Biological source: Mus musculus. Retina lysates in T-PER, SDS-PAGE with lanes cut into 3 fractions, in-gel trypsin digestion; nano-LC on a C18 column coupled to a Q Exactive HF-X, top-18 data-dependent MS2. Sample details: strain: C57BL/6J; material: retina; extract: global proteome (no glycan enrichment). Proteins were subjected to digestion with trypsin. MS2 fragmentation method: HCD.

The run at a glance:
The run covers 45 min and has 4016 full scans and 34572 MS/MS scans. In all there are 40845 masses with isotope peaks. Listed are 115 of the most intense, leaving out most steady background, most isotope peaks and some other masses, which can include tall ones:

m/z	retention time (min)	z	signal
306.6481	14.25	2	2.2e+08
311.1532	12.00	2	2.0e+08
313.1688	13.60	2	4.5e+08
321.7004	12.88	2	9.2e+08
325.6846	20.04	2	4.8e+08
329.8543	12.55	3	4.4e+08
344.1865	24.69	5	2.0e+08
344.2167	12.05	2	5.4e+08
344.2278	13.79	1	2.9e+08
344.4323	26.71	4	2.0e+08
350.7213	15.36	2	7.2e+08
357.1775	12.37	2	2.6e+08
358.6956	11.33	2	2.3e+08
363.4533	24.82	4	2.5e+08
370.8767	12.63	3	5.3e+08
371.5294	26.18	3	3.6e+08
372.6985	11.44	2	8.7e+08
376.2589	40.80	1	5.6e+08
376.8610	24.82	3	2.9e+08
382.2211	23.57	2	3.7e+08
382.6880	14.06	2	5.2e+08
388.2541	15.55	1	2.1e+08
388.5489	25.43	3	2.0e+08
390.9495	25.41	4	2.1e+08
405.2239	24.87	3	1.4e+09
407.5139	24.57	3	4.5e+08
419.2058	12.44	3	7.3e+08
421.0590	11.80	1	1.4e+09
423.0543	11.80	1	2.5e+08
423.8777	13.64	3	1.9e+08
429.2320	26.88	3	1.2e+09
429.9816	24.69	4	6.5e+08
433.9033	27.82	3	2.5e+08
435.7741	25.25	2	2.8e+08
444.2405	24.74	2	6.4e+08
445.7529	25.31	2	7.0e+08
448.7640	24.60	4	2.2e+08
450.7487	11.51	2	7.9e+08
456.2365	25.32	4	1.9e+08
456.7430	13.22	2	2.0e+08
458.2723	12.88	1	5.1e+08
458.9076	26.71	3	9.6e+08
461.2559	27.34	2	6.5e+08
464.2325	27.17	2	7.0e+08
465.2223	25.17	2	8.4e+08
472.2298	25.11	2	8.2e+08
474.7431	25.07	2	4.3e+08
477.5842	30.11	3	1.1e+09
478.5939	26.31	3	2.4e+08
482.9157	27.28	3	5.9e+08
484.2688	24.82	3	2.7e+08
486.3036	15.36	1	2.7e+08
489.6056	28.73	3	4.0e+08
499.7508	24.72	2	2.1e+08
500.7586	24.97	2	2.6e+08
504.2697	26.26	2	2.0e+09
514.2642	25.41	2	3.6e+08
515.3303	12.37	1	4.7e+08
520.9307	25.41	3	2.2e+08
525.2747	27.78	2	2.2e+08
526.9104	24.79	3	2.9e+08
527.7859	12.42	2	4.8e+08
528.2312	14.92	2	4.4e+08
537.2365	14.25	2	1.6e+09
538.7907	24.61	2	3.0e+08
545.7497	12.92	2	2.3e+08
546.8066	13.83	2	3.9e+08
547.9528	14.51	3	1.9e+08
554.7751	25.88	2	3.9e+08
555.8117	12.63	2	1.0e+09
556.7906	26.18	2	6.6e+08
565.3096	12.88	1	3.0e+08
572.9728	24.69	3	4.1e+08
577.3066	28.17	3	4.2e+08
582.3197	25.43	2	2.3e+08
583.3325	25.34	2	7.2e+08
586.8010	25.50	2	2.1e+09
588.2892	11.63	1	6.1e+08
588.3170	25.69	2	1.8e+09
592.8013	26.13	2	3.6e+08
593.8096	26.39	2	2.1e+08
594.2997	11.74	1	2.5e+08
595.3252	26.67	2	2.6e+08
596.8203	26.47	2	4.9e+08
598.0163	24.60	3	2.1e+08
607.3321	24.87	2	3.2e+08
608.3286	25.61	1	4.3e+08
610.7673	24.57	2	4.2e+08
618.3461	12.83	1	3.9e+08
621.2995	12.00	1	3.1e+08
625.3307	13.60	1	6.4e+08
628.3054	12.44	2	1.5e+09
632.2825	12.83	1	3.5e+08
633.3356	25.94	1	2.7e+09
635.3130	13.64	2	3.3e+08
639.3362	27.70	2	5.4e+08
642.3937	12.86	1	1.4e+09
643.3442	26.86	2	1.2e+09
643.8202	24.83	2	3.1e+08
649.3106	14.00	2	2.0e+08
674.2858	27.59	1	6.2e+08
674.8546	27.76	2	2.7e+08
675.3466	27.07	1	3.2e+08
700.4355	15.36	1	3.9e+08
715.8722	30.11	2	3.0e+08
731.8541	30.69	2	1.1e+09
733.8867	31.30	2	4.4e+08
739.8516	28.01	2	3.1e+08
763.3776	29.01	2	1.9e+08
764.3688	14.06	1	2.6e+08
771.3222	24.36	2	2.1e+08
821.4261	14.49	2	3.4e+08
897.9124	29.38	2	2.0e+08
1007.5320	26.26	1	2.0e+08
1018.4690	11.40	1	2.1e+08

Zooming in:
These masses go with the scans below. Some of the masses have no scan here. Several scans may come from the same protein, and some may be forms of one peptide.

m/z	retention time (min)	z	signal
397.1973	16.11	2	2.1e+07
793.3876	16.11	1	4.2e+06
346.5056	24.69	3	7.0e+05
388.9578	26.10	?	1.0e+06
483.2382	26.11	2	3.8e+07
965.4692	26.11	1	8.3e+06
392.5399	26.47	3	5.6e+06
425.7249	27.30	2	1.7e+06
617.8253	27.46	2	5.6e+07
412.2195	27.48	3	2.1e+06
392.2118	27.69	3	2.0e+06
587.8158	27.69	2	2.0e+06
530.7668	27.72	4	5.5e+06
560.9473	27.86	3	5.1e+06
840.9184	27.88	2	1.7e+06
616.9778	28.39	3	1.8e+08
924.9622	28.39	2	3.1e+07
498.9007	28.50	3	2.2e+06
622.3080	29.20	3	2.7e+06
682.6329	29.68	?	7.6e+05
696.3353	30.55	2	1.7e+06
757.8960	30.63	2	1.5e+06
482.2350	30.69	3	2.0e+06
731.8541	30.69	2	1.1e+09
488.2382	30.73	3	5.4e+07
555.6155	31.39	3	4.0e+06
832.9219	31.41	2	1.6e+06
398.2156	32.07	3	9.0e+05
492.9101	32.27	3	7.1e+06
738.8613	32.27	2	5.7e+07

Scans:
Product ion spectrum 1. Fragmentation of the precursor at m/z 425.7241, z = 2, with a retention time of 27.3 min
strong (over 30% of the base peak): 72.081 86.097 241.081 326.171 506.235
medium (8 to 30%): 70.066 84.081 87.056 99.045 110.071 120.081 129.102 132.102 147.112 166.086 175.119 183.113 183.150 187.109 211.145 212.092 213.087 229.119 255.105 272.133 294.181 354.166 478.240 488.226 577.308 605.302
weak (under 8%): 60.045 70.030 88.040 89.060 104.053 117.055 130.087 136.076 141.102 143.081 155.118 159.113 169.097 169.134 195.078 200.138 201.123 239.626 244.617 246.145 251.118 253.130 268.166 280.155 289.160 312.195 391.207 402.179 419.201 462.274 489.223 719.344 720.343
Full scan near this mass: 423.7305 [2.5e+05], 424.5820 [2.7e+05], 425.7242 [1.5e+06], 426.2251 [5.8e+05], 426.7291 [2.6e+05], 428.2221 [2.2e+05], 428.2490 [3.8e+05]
Candidate peptides:
#1 DRFSVNL | probable
Source protein: Alpha-crystallin B chain (Cryab, P23927)
Fragment annotation: y1 +L 132.102, y2 +N 246.145, b2 +DR 272.133, b3 +F 419.201, b4 +S 506.235, b5 +V 605.302, b6 +N 719.344, y2-NH3 229.119, b2-NH3 255.105, b3-NH3 402.179, b4-H2O 488.226, b4-H2O^2 244.617, a1 88.040, a3 391.207, a4 478.240, a5 577.308, imm(S) 60.045, imm(V) 72.081, imm(L/I) 86.097, imm(N) 87.056, imm(F) 120.081

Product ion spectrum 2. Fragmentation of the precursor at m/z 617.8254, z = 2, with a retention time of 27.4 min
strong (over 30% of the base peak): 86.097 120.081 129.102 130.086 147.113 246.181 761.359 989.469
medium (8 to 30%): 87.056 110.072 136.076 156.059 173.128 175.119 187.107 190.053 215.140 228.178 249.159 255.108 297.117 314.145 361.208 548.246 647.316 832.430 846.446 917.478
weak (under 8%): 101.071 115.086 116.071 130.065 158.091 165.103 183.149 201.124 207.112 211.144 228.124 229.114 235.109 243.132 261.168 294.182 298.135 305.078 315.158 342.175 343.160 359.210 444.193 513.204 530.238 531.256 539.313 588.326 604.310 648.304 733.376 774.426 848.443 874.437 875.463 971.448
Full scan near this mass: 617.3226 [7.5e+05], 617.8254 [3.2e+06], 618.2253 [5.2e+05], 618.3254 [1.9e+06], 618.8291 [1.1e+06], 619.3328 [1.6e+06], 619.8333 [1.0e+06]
Candidate peptides:
#1 (ac)-DRFSVNLDVK | probable
Source protein: Alpha-crystallin B chain (Cryab, P23927)
Fragment annotation: y1 +K 147.113, y2 +V 246.181, y3 +D 361.208, b2 +(ac)-DR 314.145, b4 +FS 548.246, b5 +V 647.316, b6 +N 761.359, b7 +L 874.437, b8 +D 989.469, y1-H2O 129.102, y1-NH3 130.086, b2-NH3 297.117, b3-NH3 444.193, b4-H2O 530.238, b5-H2O^2 315.158, a7 846.446, int. SV 187.107, int. FS-CO 207.112, int. FS 235.109, int. NLD 343.160, imm(L/I) 86.097, imm(N) 87.056, imm(F) 120.081

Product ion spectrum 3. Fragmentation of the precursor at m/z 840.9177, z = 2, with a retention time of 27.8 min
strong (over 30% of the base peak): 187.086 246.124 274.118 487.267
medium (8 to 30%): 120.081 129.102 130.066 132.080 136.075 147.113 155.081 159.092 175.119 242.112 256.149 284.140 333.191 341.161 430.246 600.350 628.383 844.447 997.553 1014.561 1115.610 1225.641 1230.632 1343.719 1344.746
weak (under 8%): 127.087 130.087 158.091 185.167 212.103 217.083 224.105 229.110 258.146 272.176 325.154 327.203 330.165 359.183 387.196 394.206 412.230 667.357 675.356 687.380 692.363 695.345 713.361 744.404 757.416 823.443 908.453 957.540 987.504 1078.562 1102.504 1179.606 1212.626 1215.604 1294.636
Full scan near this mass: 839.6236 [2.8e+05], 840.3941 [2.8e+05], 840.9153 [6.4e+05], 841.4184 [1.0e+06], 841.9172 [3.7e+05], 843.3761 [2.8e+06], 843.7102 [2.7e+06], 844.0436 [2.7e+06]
Candidate peptides:
#1 SWIDTGLSEM(ox)RLEK | confident
Source protein: Alpha-crystallin B chain (Cryab, P23927)
Fragment annotation: y1 +K 147.113, y5 692.363, y7 +SE 908.453, y9 +GL 1078.562, y10 +T 1179.606, y11 +D 1294.636, b2 +SW 274.118, b3 +I 387.196, y1-H2O 129.102, y1-NH3 130.087, y2-H2O 258.146, y5-NH3 675.356, y6-CH4SO 757.416, y7-CH4SO 844.447, y8-CH4SO 957.540, y9-CH4SO 1014.561, y10-CH4SO 1115.610, y11-CH4SO 1230.632, y12-CH4SO 1343.719, y12-H2O^2 695.345, a2 246.124, int. IDT 330.165, imm(W) 159.092

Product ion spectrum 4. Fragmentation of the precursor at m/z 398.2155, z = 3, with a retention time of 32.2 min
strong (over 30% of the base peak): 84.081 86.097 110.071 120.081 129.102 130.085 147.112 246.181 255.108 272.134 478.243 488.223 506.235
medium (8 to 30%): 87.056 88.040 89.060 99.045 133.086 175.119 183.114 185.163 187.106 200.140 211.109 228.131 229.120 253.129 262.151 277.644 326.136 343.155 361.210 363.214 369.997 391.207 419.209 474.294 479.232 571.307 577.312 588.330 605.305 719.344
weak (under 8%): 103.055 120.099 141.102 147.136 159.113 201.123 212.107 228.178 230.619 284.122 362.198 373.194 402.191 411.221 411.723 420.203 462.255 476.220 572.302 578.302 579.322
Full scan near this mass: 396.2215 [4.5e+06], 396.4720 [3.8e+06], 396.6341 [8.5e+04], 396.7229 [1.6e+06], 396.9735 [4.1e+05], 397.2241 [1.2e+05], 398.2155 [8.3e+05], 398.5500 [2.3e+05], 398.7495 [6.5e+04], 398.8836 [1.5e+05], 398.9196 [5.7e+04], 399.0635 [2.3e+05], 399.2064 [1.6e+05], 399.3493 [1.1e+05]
Against scan 2, the neutral mass is about 42.01 Da lighter. Recurring here: scan 2's y1, y2 and y3. Moved by the same mass: that scan's b2 to 272.134, b4 to 506.235, b5 to 605.305, b6 to 719.344.
Candidate peptides:
#1 DRFSVNLDVK | confident
Source protein: Alpha-crystallin B chain (Cryab, P23927)
Fragment annotation: y1 +K 147.112, y2 +V 246.181, y3 +D 361.210, y4 +L 474.294, y5 +N 588.330, b2 +DR 272.134, b3 +F 419.209, b4 +S 506.235, b5 +V 605.305, b6 +N 719.344, y1-H2O 129.102, y1-NH3 130.085, y5-NH3 571.307, b2-NH3 255.108, b4-H2O 488.223, a1 88.040, a3 391.207, a4 478.243, a5 577.312, int. SV-CO 159.113, int. SV 187.106, int. LD-CO 201.123, int. LD 229.120, imm(K-NH3) 84.081, imm(L/I) 86.097, imm(N) 87.056, imm(F) 120.081

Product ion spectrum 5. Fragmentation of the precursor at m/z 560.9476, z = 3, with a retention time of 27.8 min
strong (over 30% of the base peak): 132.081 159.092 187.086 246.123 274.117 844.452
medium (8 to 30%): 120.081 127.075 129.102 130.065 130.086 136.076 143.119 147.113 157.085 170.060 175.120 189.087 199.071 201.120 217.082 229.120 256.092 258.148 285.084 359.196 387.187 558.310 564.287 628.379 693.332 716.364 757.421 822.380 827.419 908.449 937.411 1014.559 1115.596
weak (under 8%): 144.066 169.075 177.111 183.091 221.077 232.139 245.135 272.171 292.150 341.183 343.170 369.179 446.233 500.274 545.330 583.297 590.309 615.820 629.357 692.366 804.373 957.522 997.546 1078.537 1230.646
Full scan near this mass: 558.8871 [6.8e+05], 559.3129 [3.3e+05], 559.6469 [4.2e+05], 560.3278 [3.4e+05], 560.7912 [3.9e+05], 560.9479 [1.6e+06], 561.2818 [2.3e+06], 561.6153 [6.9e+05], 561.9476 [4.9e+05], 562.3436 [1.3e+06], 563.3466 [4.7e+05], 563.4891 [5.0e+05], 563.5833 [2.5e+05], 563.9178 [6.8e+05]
Same neutral mass as scan 3, at another charge and at about the same time. Shared peaks include that scan's b2, y1, y5 and y7.
Candidate peptides:
#1 SWIDTGLSEM(ox)RLEK | probable
Source protein: Alpha-crystallin B chain (Cryab, P23927)
Fragment annotation: y1 +K 147.113, y5 692.366, y7 +SE 908.449, y9 +GL 1078.537, y10^2 +T 590.309, b2 +SW 274.117, y1-H2O 129.102, y1-NH3 130.086, y2-H2O 258.148, y5-CH4SO 628.379, y6-CH4SO 757.421, y7-CH4SO 844.452, y9-CH4SO 1014.559, y10-CH4SO 1115.596, a2 246.123, int. IDTG 387.187, imm(W) 159.092

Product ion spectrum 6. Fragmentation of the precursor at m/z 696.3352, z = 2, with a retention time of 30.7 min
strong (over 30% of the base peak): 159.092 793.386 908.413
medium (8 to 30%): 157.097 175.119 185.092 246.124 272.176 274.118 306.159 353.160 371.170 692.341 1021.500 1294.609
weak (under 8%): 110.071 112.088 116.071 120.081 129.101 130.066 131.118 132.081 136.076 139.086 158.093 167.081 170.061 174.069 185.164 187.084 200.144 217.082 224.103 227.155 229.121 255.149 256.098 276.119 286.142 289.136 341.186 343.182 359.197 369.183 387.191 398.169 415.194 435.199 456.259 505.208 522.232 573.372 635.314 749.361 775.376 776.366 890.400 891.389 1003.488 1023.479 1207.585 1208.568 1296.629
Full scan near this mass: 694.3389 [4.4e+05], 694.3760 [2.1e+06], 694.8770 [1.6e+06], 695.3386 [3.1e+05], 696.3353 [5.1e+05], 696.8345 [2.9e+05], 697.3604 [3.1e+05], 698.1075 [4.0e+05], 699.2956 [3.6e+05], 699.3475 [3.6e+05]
Candidate peptides:
#1 PSWIDTGLSEMR | confident
Source protein: Alpha-crystallin B chain (Cryab, P23927)
Fragment annotation: y1 +R 175.119, y2 +M 306.159, y3 +E 435.199, y4 +S 522.232, y5 +L 635.314, y6 +G 692.341, y7 +T 793.386, y8 +D 908.413, y9 +I 1021.500, y10 +W 1207.585, y11 +S 1294.609, b2 +PS 185.092, b3 +W 371.170, y1-NH3 158.093, y2-NH3 289.136, y4-NH3 505.208, y7-H2O 775.376, y7-NH3 776.366, y8-H2O 890.400, y8-NH3 891.389, y9-H2O 1003.488, b2-H2O 167.081, b3-H2O 353.160, a2 157.097, int. DT 217.082, int. SW-CO 246.124, int. SW 274.118, int. WID 415.194, imm(R-NH3) 112.088, imm(W) 159.092

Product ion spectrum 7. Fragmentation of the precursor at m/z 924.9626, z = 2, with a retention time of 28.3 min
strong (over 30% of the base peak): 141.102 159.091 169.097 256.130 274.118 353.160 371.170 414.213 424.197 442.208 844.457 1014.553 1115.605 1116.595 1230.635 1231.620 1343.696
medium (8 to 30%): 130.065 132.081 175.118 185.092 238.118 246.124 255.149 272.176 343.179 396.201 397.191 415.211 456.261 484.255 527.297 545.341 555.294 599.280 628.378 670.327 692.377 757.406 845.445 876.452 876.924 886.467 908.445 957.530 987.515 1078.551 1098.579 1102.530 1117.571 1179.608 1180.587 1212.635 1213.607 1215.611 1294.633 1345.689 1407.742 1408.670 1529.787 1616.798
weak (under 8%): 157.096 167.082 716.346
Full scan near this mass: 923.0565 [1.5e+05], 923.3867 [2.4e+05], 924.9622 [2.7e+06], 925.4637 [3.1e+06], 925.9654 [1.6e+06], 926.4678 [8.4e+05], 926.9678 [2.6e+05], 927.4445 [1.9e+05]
Relative to scan 5, this peptide measures about 168.09 Da heavier. The peaks in common include scan 5's y5, y7 and y9. Moved by the same mass: scan 5's b2 to 442.208 (b4 here).
Candidate peptides:
#1 APSWIDTGLSEM(ox)RLEK | confident
Source protein: Alpha-crystallin B chain (Cryab, P23927)
Fragment annotation: y4 545.341, y5 +M(ox) 692.377, y7 +SE 908.445, y9 +GL 1078.551, y10 +T 1179.608, y11 +D 1294.633, b2 +AP 169.097, b3 +S 256.130, b4 +W 442.208, b5 +I 555.294, b6 +D 670.327, y5-CH4SO 628.378, y7-CH4SO 844.457, y9-CH4SO 1014.553, y10-CH4SO 1115.605, y11-CH4SO 1230.635, b3-H2O 238.118, b4-H2O 424.197, a2 141.102, a4 414.213, a5 527.297, int. PSW-H2O 353.160, int. PSW 371.170, int. PSWI 484.255, int. PSWID 599.280, imm(W) 159.091

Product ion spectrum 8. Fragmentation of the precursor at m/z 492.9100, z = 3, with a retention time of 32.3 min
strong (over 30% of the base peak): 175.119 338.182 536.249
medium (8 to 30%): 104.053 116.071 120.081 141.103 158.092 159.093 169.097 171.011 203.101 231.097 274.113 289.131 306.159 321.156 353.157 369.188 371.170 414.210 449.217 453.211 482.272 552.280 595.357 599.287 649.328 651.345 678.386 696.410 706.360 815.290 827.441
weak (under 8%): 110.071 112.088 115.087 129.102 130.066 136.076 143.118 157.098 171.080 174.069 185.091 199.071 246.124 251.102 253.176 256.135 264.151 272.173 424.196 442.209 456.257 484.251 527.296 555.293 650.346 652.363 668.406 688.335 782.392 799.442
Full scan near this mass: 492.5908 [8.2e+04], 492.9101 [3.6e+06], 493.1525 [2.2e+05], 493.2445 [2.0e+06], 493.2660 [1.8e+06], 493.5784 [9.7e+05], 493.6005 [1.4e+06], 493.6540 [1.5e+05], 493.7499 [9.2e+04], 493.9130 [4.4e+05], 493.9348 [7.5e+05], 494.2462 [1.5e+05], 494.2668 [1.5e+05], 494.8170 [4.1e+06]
Relative to scan 7, the neutral mass is about 372.20 Da lighter. Shared peaks include that scan's b2, b4 and b5. Shifted by that mass: scan 7's y7 to 536.249 (y4 here), y9 to 706.360 (y6 here).
Candidate peptides:
#1 APSWIDTGLSE(me)MR | probable
Source protein: Alpha-crystallin B chain (Cryab, P23927)
Fragment annotation: y1 +R 175.119, y2 +M 306.159, y3 +E(me) 449.217, y4 +S 536.249, y5 +L 649.328, y6 +G 706.360, b2 +AP 169.097, b4 +SW 442.209, b5 +I 555.293, y1-NH3 158.092, y2-NH3 289.131, b4-H2O 424.196, a2 141.103, a4 414.210, a5 527.296, int. PSW-H2O 353.157, int. PSW 371.170, int. PSWI 484.251, imm(M) 104.053, imm(R-NH3) 112.088, imm(W) 159.093

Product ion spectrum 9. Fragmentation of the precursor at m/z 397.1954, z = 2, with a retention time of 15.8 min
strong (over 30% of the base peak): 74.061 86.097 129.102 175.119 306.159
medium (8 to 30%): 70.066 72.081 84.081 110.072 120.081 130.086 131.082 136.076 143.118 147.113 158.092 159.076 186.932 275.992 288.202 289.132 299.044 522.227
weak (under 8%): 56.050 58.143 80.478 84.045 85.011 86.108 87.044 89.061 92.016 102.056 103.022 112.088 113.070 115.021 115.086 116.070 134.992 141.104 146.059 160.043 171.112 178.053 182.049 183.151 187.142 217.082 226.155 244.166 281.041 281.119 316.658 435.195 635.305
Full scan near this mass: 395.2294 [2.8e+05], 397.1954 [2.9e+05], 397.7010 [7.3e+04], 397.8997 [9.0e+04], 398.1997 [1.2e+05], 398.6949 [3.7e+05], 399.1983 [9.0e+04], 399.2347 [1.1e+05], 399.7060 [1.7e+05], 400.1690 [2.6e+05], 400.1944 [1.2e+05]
Against scan 6, this peptide measures about 598.28 Da lighter. Shared peaks include scan 6's y1, y2, y3, y4 and y5.
Candidate peptides:
#1 TGLSEMR | probable
Source protein: Alpha-crystallin B chain (Cryab, P23927)
Fragment annotation: y1 +R 175.119, y2 +M 306.159, y3 +E 435.195, y4 +S 522.227, y5 +L 635.305, b2 +TG 159.076, y1-NH3 158.092, y2-NH3 289.132, a1 74.061, a2 131.082, a3 244.166, int. GL-CO 143.118, int. GL 171.112, int. SE 217.082, imm(E-H2O) 84.045, imm(L/I) 86.097

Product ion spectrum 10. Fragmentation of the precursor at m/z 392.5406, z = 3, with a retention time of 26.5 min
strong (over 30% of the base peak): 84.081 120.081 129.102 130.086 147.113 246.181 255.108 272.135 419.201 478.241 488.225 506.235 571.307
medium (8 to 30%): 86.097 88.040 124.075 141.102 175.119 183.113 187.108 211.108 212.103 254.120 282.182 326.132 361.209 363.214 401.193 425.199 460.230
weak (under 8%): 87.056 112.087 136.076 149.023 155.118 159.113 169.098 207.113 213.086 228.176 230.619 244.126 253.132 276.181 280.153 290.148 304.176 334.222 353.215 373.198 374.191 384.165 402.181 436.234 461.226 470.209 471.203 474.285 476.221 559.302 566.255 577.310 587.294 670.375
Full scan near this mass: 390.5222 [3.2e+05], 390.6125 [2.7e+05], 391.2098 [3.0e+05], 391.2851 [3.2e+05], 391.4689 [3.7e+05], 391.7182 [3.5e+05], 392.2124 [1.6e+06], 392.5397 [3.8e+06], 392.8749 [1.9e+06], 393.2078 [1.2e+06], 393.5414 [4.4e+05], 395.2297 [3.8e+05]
Compared with scan 4, the neutral mass is about 17.02 Da lighter. Shared peaks include that scan's b2, b3, b4, y1, y2, y3 and y4. Moved by the same mass: that scan's y5 to 571.307.
Candidate peptides:
#1 DRFSVN(-nh3)LDVK | likely
Source protein: Alpha-crystallin B chain (Cryab, P23927), if the peptide is right
Fragment annotation: y1 +K 147.113, y2 +V 246.181, y3 +D 361.209, y4 +L 474.285, y5 +N(-nh3) 571.307, y6 +V 670.375, b2 +DR 272.135, b3 +F 419.201, b4 +S 506.235, y1-H2O 129.102, y1-NH3 130.086, b2-H2O 254.120, b2-NH3 255.108, b3-H2O 401.193, b3-NH3 402.181, b4-H2O 488.225, b5-H2O 587.294, a1 88.040, a4 478.241, int. SV-CO 159.113, int. SV-H2O 169.098, int. N(-nh3)L-CO 183.113, int. SV 187.108, int. N(-nh3)L 211.108, int. RF-CO 276.181, int. RF 304.176, int. N(-nh3)LD 326.132, imm(K-NH3) 84.081, imm(L/I) 86.097, imm(R-NH3) 112.087, imm(F) 120.081

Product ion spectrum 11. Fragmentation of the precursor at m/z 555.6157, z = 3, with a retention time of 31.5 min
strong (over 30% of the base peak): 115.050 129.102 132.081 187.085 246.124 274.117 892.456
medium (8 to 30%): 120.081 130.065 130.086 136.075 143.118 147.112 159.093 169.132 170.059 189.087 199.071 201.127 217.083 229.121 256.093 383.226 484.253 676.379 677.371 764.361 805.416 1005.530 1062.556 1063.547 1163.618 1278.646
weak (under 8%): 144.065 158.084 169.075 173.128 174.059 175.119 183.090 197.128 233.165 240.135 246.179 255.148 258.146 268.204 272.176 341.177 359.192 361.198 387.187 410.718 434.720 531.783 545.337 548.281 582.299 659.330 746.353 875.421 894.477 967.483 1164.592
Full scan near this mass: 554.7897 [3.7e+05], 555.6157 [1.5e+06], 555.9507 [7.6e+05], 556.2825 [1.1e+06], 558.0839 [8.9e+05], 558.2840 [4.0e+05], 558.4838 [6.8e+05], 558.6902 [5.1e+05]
Against scan 3, the neutral mass is about 16.00 Da lighter. The peaks in common include scan 3's b2 and y1. Shifted by that mass: that scan's y5 to 676.379, y7 to 892.456, y9 to 1062.556, y10 to 1163.618, y11 to 1278.646.
Candidate peptides:
#1 SWIDTGLSEMRLEK | confident
Source protein: Alpha-crystallin B chain (Cryab, P23927)
Fragment annotation: y1 +K 147.112, y4 +RLE 545.337, y5 +M 676.379, y6 +E 805.416, y7 +S 892.456, y8 +L 1005.530, y9 +G 1062.556, y9^2 531.783, y10 +T 1163.618, y10^2 582.299, y11 +D 1278.646, b2 +SW 274.117, y1-H2O 129.102, y1-NH3 130.086, y2-H2O 258.146, y7-NH3 875.421, a2 246.124, int. DT-CO 189.087, int. DT-H2O 199.071, int. DT 217.083, int. TGLS 359.192, int. IDTG 387.187, imm(W) 159.093

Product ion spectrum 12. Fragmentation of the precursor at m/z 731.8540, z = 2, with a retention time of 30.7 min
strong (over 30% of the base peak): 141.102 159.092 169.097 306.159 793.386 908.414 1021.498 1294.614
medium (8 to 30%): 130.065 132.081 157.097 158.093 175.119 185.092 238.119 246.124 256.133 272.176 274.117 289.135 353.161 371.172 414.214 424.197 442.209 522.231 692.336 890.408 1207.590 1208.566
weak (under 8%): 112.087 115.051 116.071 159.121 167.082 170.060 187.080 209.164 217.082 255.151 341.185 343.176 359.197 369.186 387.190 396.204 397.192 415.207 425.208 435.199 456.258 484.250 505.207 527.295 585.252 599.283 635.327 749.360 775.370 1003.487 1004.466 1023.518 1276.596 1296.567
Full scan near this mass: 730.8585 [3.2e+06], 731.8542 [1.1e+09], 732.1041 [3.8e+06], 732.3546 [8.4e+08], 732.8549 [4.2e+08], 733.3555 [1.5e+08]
Against scan 8, this peptide measures about 14.01 Da lighter. Recurring here: scan 8's b2, b4, y1 and y2. Shifted by that mass: that scan's y3 to 435.199, y4 to 522.231, y5 to 635.327, y6 to 692.336.
Candidate peptides:
#1 APSWIDTGLSEMR | confident
Source protein: Alpha-crystallin B chain (Cryab, P23927)
Fragment annotation: y1 +R 175.119, y2 +M 306.159, y3 +E 435.199, y4 +S 522.231, y5 +L 635.327, y6 +G 692.336, y7 +T 793.386, y7^2 397.192, y8 +D 908.414, y9 +I 1021.498, y10 +W 1207.590, y11 +S 1294.614, b2 +AP 169.097, b3 +S 256.133, b4 +W 442.209, y1-NH3 158.093, y2-NH3 289.135, y4-NH3 505.207, y7-H2O 775.370, y8-H2O 890.408, y9-H2O 1003.487, y9-NH3 1004.466, y11-H2O 1276.596, b3-H2O 238.119, b4-H2O 424.197, a2 141.102, a4 414.214, int. PS-CO 157.097, int. PS-H2O 167.082, int. PS 185.092, int. DT 217.082, int. SW-CO 246.124, int. SW 274.117, int. PSW-H2O 353.161, int. PSW 371.172, int. IDTG 387.190, int. PSWID 599.283, imm(R-NH3) 112.087, imm(W) 159.092

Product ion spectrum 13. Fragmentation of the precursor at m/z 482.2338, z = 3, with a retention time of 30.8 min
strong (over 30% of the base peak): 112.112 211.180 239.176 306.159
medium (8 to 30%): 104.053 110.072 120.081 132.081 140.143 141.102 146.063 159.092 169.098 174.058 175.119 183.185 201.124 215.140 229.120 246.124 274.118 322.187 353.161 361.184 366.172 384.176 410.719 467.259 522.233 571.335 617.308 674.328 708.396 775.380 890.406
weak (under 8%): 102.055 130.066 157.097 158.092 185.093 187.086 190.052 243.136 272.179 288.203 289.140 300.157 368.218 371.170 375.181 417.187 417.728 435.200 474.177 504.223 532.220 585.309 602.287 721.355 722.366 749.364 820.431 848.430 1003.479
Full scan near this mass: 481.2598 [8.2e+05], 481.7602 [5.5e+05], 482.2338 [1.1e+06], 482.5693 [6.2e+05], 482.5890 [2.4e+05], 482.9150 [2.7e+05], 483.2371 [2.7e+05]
Against scan 12, the neutral mass is about 18.01 Da lighter. The peaks in common include scan 12's b2, y1, y2 and y3. Moved by the same mass: scan 12's y4 to 504.223, y5 to 617.308, y6 to 674.328, y7 to 775.380, y8 to 890.406.
Candidate peptides:
#1 APSWIDTGLS(-h2o)EMR | possible
#2 APSWIDTGLSE(-h2o)MR | unlikely
Same sequence; the site is what is uncertain.
Source protein: Alpha-crystallin B chain (Cryab, P23927), if the peptide is right
Fragment annotation, taking the likeliest candidate: y1 +R 175.119, y2 +M 306.159, y3 +E 435.200, y4 +S(-h2o) 504.223, y5 +L 617.308, y6 +G 674.328, y7 +T 775.380, y8 +D 890.406, y9 +I 1003.479, b2 +AP 169.098, y1-NH3 158.092, y3-H2O 417.187, y5-H2O^2 300.157, a2 141.102, int. PSW-H2O 353.161, int. PSW 371.170, imm(E) 102.055, imm(M) 104.053, imm(W) 159.092

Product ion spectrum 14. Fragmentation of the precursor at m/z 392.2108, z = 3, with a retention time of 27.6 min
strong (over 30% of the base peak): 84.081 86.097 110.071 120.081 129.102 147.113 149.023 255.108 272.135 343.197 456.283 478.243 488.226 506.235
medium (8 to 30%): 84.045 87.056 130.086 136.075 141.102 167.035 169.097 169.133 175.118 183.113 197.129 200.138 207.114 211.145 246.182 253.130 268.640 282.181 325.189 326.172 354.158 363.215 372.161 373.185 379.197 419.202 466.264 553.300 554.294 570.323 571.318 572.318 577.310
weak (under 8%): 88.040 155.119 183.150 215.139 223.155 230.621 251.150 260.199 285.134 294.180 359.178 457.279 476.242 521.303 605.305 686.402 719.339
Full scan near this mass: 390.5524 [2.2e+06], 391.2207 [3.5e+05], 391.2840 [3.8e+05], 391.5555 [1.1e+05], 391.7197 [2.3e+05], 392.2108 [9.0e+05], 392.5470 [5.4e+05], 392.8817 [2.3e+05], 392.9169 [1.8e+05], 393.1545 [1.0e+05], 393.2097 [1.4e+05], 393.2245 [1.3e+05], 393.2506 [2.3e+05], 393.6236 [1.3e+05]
Compared with scan 4, this peptide measures about 18.01 Da lighter. Shared peaks include scan 4's b2, b3, b4, b5, b6, y1 and y2. Moved by the same mass: that scan's y3 to 343.197, y4 to 456.283, y5 to 570.323.
Candidate peptides:
#1 DRFSVNLD(-h2o)VK | probable
Source protein: Alpha-crystallin B chain (Cryab, P23927)
Fragment annotation: y1 +K 147.113, y2 +V 246.182, y3 +D(-h2o) 343.197, y4 +L 456.283, y5 +N 570.323, b2 +DR 272.135, b3 +F 419.202, b4 +S 506.235, b5 +V 605.305, b6 +N 719.339, y1-H2O 129.102, y1-NH3 130.086, y3-H2O 325.189, y3-NH3 326.172, y5-NH3 553.300, b2-NH3 255.108, b4-H2O 488.226, a1 88.040, a4 478.243, a5 577.310, imm(K-NH3) 84.081, imm(L/I) 86.097, imm(N) 87.056, imm(F) 120.081

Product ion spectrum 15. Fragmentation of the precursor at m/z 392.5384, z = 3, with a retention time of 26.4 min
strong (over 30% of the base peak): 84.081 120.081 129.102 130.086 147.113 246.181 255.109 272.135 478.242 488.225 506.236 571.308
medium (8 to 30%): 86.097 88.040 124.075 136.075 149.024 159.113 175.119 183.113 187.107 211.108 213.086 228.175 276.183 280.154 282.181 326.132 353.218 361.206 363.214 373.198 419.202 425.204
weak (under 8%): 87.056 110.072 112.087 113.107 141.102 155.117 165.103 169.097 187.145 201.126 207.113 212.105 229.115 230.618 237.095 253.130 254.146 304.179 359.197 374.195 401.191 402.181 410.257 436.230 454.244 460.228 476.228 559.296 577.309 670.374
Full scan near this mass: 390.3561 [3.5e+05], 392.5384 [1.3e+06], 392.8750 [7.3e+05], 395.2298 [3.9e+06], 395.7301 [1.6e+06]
Against scan 4, the neutral mass is about 17.03 Da lighter. The peaks in common include that scan's b2, b3, b4, y1, y2 and y3. Moved by the same mass: scan 4's y5 to 571.308.
Candidate peptides:
#1 DRFSVN(-nh3)LDVK | likely
Source protein: Alpha-crystallin B chain (Cryab, P23927), if the peptide is right
Fragment annotation: y1 +K 147.113, y2 +V 246.181, y3 +D 361.206, y5 +N(-nh3)L 571.308, y6 +V 670.374, b2 +DR 272.135, b3 +F 419.202, b4 +S 506.236, y1-H2O 129.102, y1-NH3 130.086, b2-NH3 255.109, b3-H2O 401.191, b3-NH3 402.181, b4-H2O 488.225, a1 88.040, a4 478.242, int. SV-CO 159.113, int. SV-H2O 169.097, int. N(-nh3)L-CO 183.113, int. SV 187.107, int. N(-nh3)L 211.108, int. RF-CO 276.183, int. RF 304.179, int. N(-nh3)LD 326.132, int. VN(-nh3)LD 425.204, imm(K-NH3) 84.081, imm(L/I) 86.097, imm(R-NH3) 112.087, imm(F) 120.081

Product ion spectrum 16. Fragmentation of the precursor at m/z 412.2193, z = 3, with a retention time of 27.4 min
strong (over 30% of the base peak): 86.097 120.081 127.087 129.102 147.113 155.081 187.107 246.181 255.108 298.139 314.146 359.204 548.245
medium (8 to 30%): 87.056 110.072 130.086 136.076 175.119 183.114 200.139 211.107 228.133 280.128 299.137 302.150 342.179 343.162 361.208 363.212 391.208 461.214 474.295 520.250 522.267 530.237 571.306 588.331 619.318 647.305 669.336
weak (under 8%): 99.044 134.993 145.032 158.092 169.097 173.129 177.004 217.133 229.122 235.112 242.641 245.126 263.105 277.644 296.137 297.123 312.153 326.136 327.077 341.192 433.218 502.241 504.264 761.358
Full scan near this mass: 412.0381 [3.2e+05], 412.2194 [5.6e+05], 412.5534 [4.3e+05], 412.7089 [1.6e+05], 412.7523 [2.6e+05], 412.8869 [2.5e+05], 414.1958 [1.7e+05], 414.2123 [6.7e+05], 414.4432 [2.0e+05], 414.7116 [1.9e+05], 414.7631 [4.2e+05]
Same neutral mass as scan 2, at another charge and at about the same time. Shared peaks include scan 2's b2, b4, b6, y1, y2 and y3.
Candidate peptides:
#1 (ac)-DRFSVNLDVK | probable
Source protein: Alpha-crystallin B chain (Cryab, P23927)
Fragment annotation: y1 +K 147.113, y2 +V 246.181, y3 +D 361.208, y4 +L 474.295, y5 +N 588.331, b2 +(ac)-DR 314.146, b3 +F 461.214, b4 +S 548.245, b6 +VN 761.358, y1-H2O 129.102, y1-NH3 130.086, y5-NH3 571.306, b2-H2O 296.137, b4-H2O 530.237, a3 433.218, a4 520.250, int. NLD 343.162, int. RFS 391.208, imm(L/I) 86.097, imm(N) 87.056, imm(F) 120.081

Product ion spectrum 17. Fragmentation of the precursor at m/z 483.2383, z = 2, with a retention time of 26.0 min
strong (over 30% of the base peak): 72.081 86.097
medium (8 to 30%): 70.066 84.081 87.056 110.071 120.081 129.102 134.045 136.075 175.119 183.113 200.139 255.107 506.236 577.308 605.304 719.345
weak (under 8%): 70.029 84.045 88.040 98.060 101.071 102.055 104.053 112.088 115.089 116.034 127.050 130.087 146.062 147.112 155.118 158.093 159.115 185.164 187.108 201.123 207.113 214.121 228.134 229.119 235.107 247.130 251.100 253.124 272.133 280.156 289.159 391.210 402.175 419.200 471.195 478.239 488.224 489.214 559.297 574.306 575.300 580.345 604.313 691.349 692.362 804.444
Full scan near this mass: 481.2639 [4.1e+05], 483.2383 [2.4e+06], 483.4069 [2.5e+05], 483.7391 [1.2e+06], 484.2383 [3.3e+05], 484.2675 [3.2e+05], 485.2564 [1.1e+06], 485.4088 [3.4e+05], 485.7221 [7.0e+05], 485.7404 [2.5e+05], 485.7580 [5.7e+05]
Against scan 1, the neutral mass is about 115.03 Da heavier. Shared peaks include that scan's b2, b3, b4, b5 and b6. Moved by the same mass: that scan's y1 to 247.130 (y2 here).
Candidate peptides:
#1 DRFSVNLD | confident
Source protein: Alpha-crystallin B chain (Cryab, P23927)
Fragment annotation: y1 +D 134.045, y2 +L 247.130, b2 +DR 272.133, b3 +F 419.200, b4 +S 506.236, b5 +V 605.304, b6 +N 719.345, y1-H2O 116.034, y2-H2O 229.119, b2-NH3 255.107, b3-NH3 402.175, b4-H2O 488.224, b4-NH3 489.214, a1 88.040, a3 391.210, a4 478.239, a5 577.308, a6 691.349, int. SV 187.108, int. NL-CO 200.139, int. FS-CO 207.113, int. NL 228.134, int. FS 235.107, imm(V) 72.081, imm(L/I) 86.097, imm(N) 87.056, imm(R-NH3) 112.088, imm(F) 120.081

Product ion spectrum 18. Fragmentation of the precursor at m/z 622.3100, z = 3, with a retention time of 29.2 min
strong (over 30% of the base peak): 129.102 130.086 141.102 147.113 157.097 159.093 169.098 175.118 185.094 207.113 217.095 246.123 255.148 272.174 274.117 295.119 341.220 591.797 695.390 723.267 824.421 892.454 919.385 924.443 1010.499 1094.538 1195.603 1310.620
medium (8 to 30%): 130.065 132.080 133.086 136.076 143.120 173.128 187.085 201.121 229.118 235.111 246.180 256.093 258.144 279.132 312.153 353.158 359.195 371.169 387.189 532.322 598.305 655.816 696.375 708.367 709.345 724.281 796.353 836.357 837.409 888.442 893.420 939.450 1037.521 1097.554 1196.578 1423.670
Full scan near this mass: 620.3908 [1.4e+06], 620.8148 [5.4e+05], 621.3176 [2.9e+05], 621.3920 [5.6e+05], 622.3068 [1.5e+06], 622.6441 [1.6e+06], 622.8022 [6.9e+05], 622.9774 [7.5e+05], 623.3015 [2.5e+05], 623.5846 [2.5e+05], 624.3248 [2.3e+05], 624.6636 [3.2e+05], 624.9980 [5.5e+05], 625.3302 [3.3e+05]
Compared with scan 7, the neutral mass is about 16.00 Da heavier. Shared peaks include scan 7's b2. Shifted by that mass: that scan's y5 to 708.367, y7 to 924.443, y9 to 1094.538, y10 to 1195.603, y11 to 1310.620.
Candidate peptides:
#1 APSWIDTGLSEM(diox)RLEK | probable
Source protein: Alpha-crystallin B chain (Cryab, P23927)
Fragment annotation: y1 +K 147.113, y5 708.367, y6 +E 837.409, y7 +S 924.443, y8 +L 1037.521, y9 +G 1094.538, y10 +T 1195.603, y10^2 598.305, y11 +D 1310.620, y11^2 655.816, b2 +AP 169.098, y1-H2O 129.102, y1-NH3 130.086, y2-H2O 258.144, y15-H2O^2 888.442, b10-H2O 1010.499, a2 141.102, int. PSW-H2O 353.158, int. PSW 371.169, int. IDTG 387.189, imm(W) 159.093

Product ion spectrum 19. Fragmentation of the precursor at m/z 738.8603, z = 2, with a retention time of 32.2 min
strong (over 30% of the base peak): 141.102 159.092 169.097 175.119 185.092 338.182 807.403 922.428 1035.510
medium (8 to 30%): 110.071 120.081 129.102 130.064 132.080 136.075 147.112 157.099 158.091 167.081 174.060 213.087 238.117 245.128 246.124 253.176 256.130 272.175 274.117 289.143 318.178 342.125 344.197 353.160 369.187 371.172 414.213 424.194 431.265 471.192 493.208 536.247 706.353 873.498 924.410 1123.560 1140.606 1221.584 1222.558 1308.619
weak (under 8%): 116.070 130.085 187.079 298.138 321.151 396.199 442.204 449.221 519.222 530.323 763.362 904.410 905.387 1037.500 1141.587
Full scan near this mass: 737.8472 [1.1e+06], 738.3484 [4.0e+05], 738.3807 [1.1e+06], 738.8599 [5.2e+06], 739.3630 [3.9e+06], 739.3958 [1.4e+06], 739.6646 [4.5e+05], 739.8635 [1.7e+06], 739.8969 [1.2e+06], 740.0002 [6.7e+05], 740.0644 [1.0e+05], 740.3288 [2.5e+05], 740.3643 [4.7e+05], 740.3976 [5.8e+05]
Same neutral mass as scan 8, at another charge and at about the same time. Shared peaks include scan 8's b2, b4, y1, y3, y4 and y6.
Candidate peptides:
#1 APSWIDTGLSE(me)MR | probable
Source protein: Alpha-crystallin B chain (Cryab, P23927)
Fragment annotation: y1 +R 175.119, y3 +E(me)M 449.221, y4 +S 536.247, y6 +GL 706.353, y7 +T 807.403, y8 +D 922.428, y9 +I 1035.510, y10 +W 1221.584, y11 +S 1308.619, b2 +AP 169.097, b3 +S 256.130, b4 +W 442.204, y1-NH3 158.091, y4-NH3 519.222, y8-H2O 904.410, b3-H2O 238.117, b4-H2O 424.194, a2 141.102, a4 414.213, int. PS-H2O 167.081, int. PS 185.092, int. SW-CO 246.124, int. SW 274.117, int. PSW-H2O 353.160, int. PSW 371.172, imm(W) 159.092

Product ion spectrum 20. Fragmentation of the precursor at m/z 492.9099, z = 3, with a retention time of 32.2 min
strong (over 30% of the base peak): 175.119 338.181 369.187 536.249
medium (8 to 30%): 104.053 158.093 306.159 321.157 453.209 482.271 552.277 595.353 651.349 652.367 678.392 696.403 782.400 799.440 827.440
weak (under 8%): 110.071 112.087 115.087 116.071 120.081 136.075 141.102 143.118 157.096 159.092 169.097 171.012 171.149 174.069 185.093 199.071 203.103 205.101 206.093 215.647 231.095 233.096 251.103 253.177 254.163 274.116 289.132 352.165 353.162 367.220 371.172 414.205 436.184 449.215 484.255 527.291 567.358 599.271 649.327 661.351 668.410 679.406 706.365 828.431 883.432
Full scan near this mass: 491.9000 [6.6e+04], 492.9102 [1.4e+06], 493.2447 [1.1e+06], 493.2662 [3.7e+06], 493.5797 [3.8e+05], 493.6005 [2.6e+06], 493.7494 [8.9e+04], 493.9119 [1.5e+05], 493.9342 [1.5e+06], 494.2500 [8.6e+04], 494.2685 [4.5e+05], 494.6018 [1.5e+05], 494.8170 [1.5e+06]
Same precursor as scan 8 and at about the same time. Recurring here: that scan's b2, y1, y2, y3, y4, y5 and y6.
Candidate peptides:
#1 APSWIDTGLSE(me)MR | probable
Source protein: Alpha-crystallin B chain (Cryab, P23927)
Fragment annotation: y1 +R 175.119, y2 +M 306.159, y3 +E(me) 449.215, y4 +S 536.249, y5 +L 649.327, y6 +G 706.365, b2 +AP 169.097, y1-NH3 158.093, y2-NH3 289.132, y8-NH3^2 453.209, a2 141.102, int. PSW-H2O 353.162, int. PSW 371.172, int. PSWI 484.255, imm(M) 104.053, imm(R-NH3) 112.087, imm(W) 159.092

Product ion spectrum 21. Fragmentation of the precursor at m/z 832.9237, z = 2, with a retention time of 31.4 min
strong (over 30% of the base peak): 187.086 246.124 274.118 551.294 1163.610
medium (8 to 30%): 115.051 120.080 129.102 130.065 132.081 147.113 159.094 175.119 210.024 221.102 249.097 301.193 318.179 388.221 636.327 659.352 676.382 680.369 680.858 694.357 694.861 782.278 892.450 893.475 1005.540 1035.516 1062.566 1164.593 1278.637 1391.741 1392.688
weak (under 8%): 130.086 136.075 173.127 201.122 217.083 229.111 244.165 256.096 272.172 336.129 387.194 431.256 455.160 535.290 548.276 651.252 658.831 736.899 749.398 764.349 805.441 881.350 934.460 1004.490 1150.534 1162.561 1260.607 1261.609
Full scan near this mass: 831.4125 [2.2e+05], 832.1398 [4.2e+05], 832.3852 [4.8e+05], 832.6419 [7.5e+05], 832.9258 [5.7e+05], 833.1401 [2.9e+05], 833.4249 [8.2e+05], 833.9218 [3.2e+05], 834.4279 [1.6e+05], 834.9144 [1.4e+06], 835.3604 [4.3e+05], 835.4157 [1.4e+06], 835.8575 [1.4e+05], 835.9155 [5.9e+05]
The same neutral mass as scan 11, at another charge and at about the same time. Recurring here: that scan's b2, y1, y5, y7, y8, y9, y10 and y11.
Candidate peptides:
#1 SWIDTGLSEMRLEK | confident
Source protein: Alpha-crystallin B chain (Cryab, P23927)
Fragment annotation: y1 +K 147.113, y5 676.382, y7 +SE 892.450, y8 +L 1005.540, y9 +G 1062.566, y10 +T 1163.610, y11 +D 1278.637, b2 +SW 274.118, y1-H2O 129.102, y1-NH3 130.086, y5-NH3 659.352, y11-NH3 1261.609, a2 246.124, int. LS-CO 173.127, int. LS 201.122, int. DT 217.083, imm(W) 159.094

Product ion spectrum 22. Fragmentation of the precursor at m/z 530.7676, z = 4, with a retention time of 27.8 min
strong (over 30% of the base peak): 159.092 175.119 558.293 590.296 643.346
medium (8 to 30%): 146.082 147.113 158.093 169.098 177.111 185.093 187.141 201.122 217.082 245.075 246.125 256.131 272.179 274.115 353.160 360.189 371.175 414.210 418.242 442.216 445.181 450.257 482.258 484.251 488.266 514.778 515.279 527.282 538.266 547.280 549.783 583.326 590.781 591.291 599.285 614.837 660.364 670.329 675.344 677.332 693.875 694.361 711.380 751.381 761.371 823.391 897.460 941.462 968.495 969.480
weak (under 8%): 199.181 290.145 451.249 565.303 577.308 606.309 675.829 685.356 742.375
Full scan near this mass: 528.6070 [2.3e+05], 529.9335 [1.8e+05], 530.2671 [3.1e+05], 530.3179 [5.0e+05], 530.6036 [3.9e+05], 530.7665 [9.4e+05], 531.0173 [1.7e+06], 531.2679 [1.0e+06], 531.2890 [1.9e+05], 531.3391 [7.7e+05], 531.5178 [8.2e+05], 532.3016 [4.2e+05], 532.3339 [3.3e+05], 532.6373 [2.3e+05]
Relative to scan 7, the neutral mass is about 271.13 Da heavier. Shared peaks include scan 7's b2, b3, b4 and b6.
Candidate peptides:
#1 APSWIDTGLSEM(ox)RLEKDR | confident
Source protein: Alpha-crystallin B chain (Cryab, P23927)
Fragment annotation: y1 +R 175.119, y2 +D 290.145, y3 +K 418.242, y4 +E 547.280, y5 +L 660.364, y7^2 +M(ox)R 482.258, y9^2 +SE 590.296, y11^2 +GL 675.344, y12^3 +T 484.251, b2 +AP 169.098, b3 +S 256.131, b4 +W 442.216, b6 +ID 670.329, b9 +TGL 941.462, y1-NH3 158.093, y5-NH3 643.346, y7-CH4SO^2 450.257, y8-NH3^2 538.266, y9-CH4SO^2 558.293, int. PSW-H2O 353.160, int. PSW 371.175, int. PSWID 599.285, imm(W) 159.092

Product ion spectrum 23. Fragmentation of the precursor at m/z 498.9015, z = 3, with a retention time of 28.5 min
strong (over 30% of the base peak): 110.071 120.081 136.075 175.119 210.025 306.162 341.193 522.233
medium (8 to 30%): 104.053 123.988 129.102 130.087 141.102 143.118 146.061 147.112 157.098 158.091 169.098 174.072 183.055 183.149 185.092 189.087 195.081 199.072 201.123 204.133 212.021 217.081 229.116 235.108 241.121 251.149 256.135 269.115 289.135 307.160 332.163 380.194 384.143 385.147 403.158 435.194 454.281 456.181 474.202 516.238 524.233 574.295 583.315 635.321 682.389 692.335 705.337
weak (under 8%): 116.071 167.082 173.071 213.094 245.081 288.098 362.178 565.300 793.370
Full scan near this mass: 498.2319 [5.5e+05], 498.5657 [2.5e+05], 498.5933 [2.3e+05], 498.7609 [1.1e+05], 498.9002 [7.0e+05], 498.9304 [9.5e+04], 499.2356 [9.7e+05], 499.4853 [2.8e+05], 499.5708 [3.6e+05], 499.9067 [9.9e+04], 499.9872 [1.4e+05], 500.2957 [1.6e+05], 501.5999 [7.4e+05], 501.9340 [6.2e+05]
Compared with scan 12, this peptide measures about 31.99 Da heavier. Recurring here: scan 12's b2, y1, y2, y3, y4, y5 and y6. Moved by the same mass: scan 12's b4 to 474.202.
Candidate peptides:
#1 APSW(diox)IDTGLSEMR | probable
Source protein: Alpha-crystallin B chain (Cryab, P23927)
Fragment annotation: y1 +R 175.119, y2 +M 306.162, y3 +E 435.194, y4 +S 522.233, y5 +L 635.321, y6 +G 692.335, b2 +AP 169.098, b4 +SW(diox) 474.202, y1-NH3 158.091, y2-NH3 289.135, b4-H2O 456.181, a2 141.102, imm(M) 104.053

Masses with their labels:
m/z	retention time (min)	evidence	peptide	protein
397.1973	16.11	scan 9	TGLSEMR	Cryab
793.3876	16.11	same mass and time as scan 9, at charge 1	TGLSEMR	Cryab
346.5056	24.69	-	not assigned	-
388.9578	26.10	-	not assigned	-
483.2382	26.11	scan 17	DRFSVNLD	Cryab
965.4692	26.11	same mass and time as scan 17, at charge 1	DRFSVNLD	Cryab
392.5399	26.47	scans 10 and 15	DRFSVN(-nh3)LDVK (uncertain)	Cryab, if the peptide is right
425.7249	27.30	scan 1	DRFSVNL	Cryab
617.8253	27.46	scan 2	(ac)-DRFSVNLDVK	Cryab
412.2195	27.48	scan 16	(ac)-DRFSVNLDVK	Cryab
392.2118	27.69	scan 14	DRFSVNLD(-h2o)VK	Cryab
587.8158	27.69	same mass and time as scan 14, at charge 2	DRFSVNLD(-h2o)VK	Cryab
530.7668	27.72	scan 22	APSWIDTGLSEM(ox)RLEKDR	Cryab
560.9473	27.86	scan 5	SWIDTGLSEM(ox)RLEK	Cryab
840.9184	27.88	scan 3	SWIDTGLSEM(ox)RLEK	Cryab
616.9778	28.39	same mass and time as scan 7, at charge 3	APSWIDTGLSEM(ox)RLEK	Cryab
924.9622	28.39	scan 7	APSWIDTGLSEM(ox)RLEK	Cryab
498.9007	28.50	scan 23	APSW(diox)IDTGLSEMR	Cryab
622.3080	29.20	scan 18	APSWIDTGLSEM(diox)RLEK	Cryab
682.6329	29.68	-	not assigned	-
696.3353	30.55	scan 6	PSWIDTGLSEMR	Cryab
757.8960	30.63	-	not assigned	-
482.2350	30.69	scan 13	APSWIDTGLS(-h2o)EMR (uncertain)	Cryab, if the peptide is right
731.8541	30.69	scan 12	APSWIDTGLSEMR	Cryab
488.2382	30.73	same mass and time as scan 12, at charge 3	APSWIDTGLSEMR	Cryab
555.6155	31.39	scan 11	SWIDTGLSEMRLEK	Cryab
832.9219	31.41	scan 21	SWIDTGLSEMRLEK	Cryab
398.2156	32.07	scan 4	DRFSVNLDVK	Cryab
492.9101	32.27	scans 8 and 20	APSWIDTGLSE(me)MR	Cryab
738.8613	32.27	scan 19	APSWIDTGLSE(me)MR	Cryab

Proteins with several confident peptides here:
- Scans 1, 2, 3, 4, 5, 6, 7, 8, 9, 11, 12, 14, 16, 17, 18, 19, 20, 21, 22 and 23: 9 peptides of Alpha-crystallin B chain (Cryab, P23927). These scans cover residues 57-82 of its 175 residues. Scans 10, 13 and 15 may belong here too.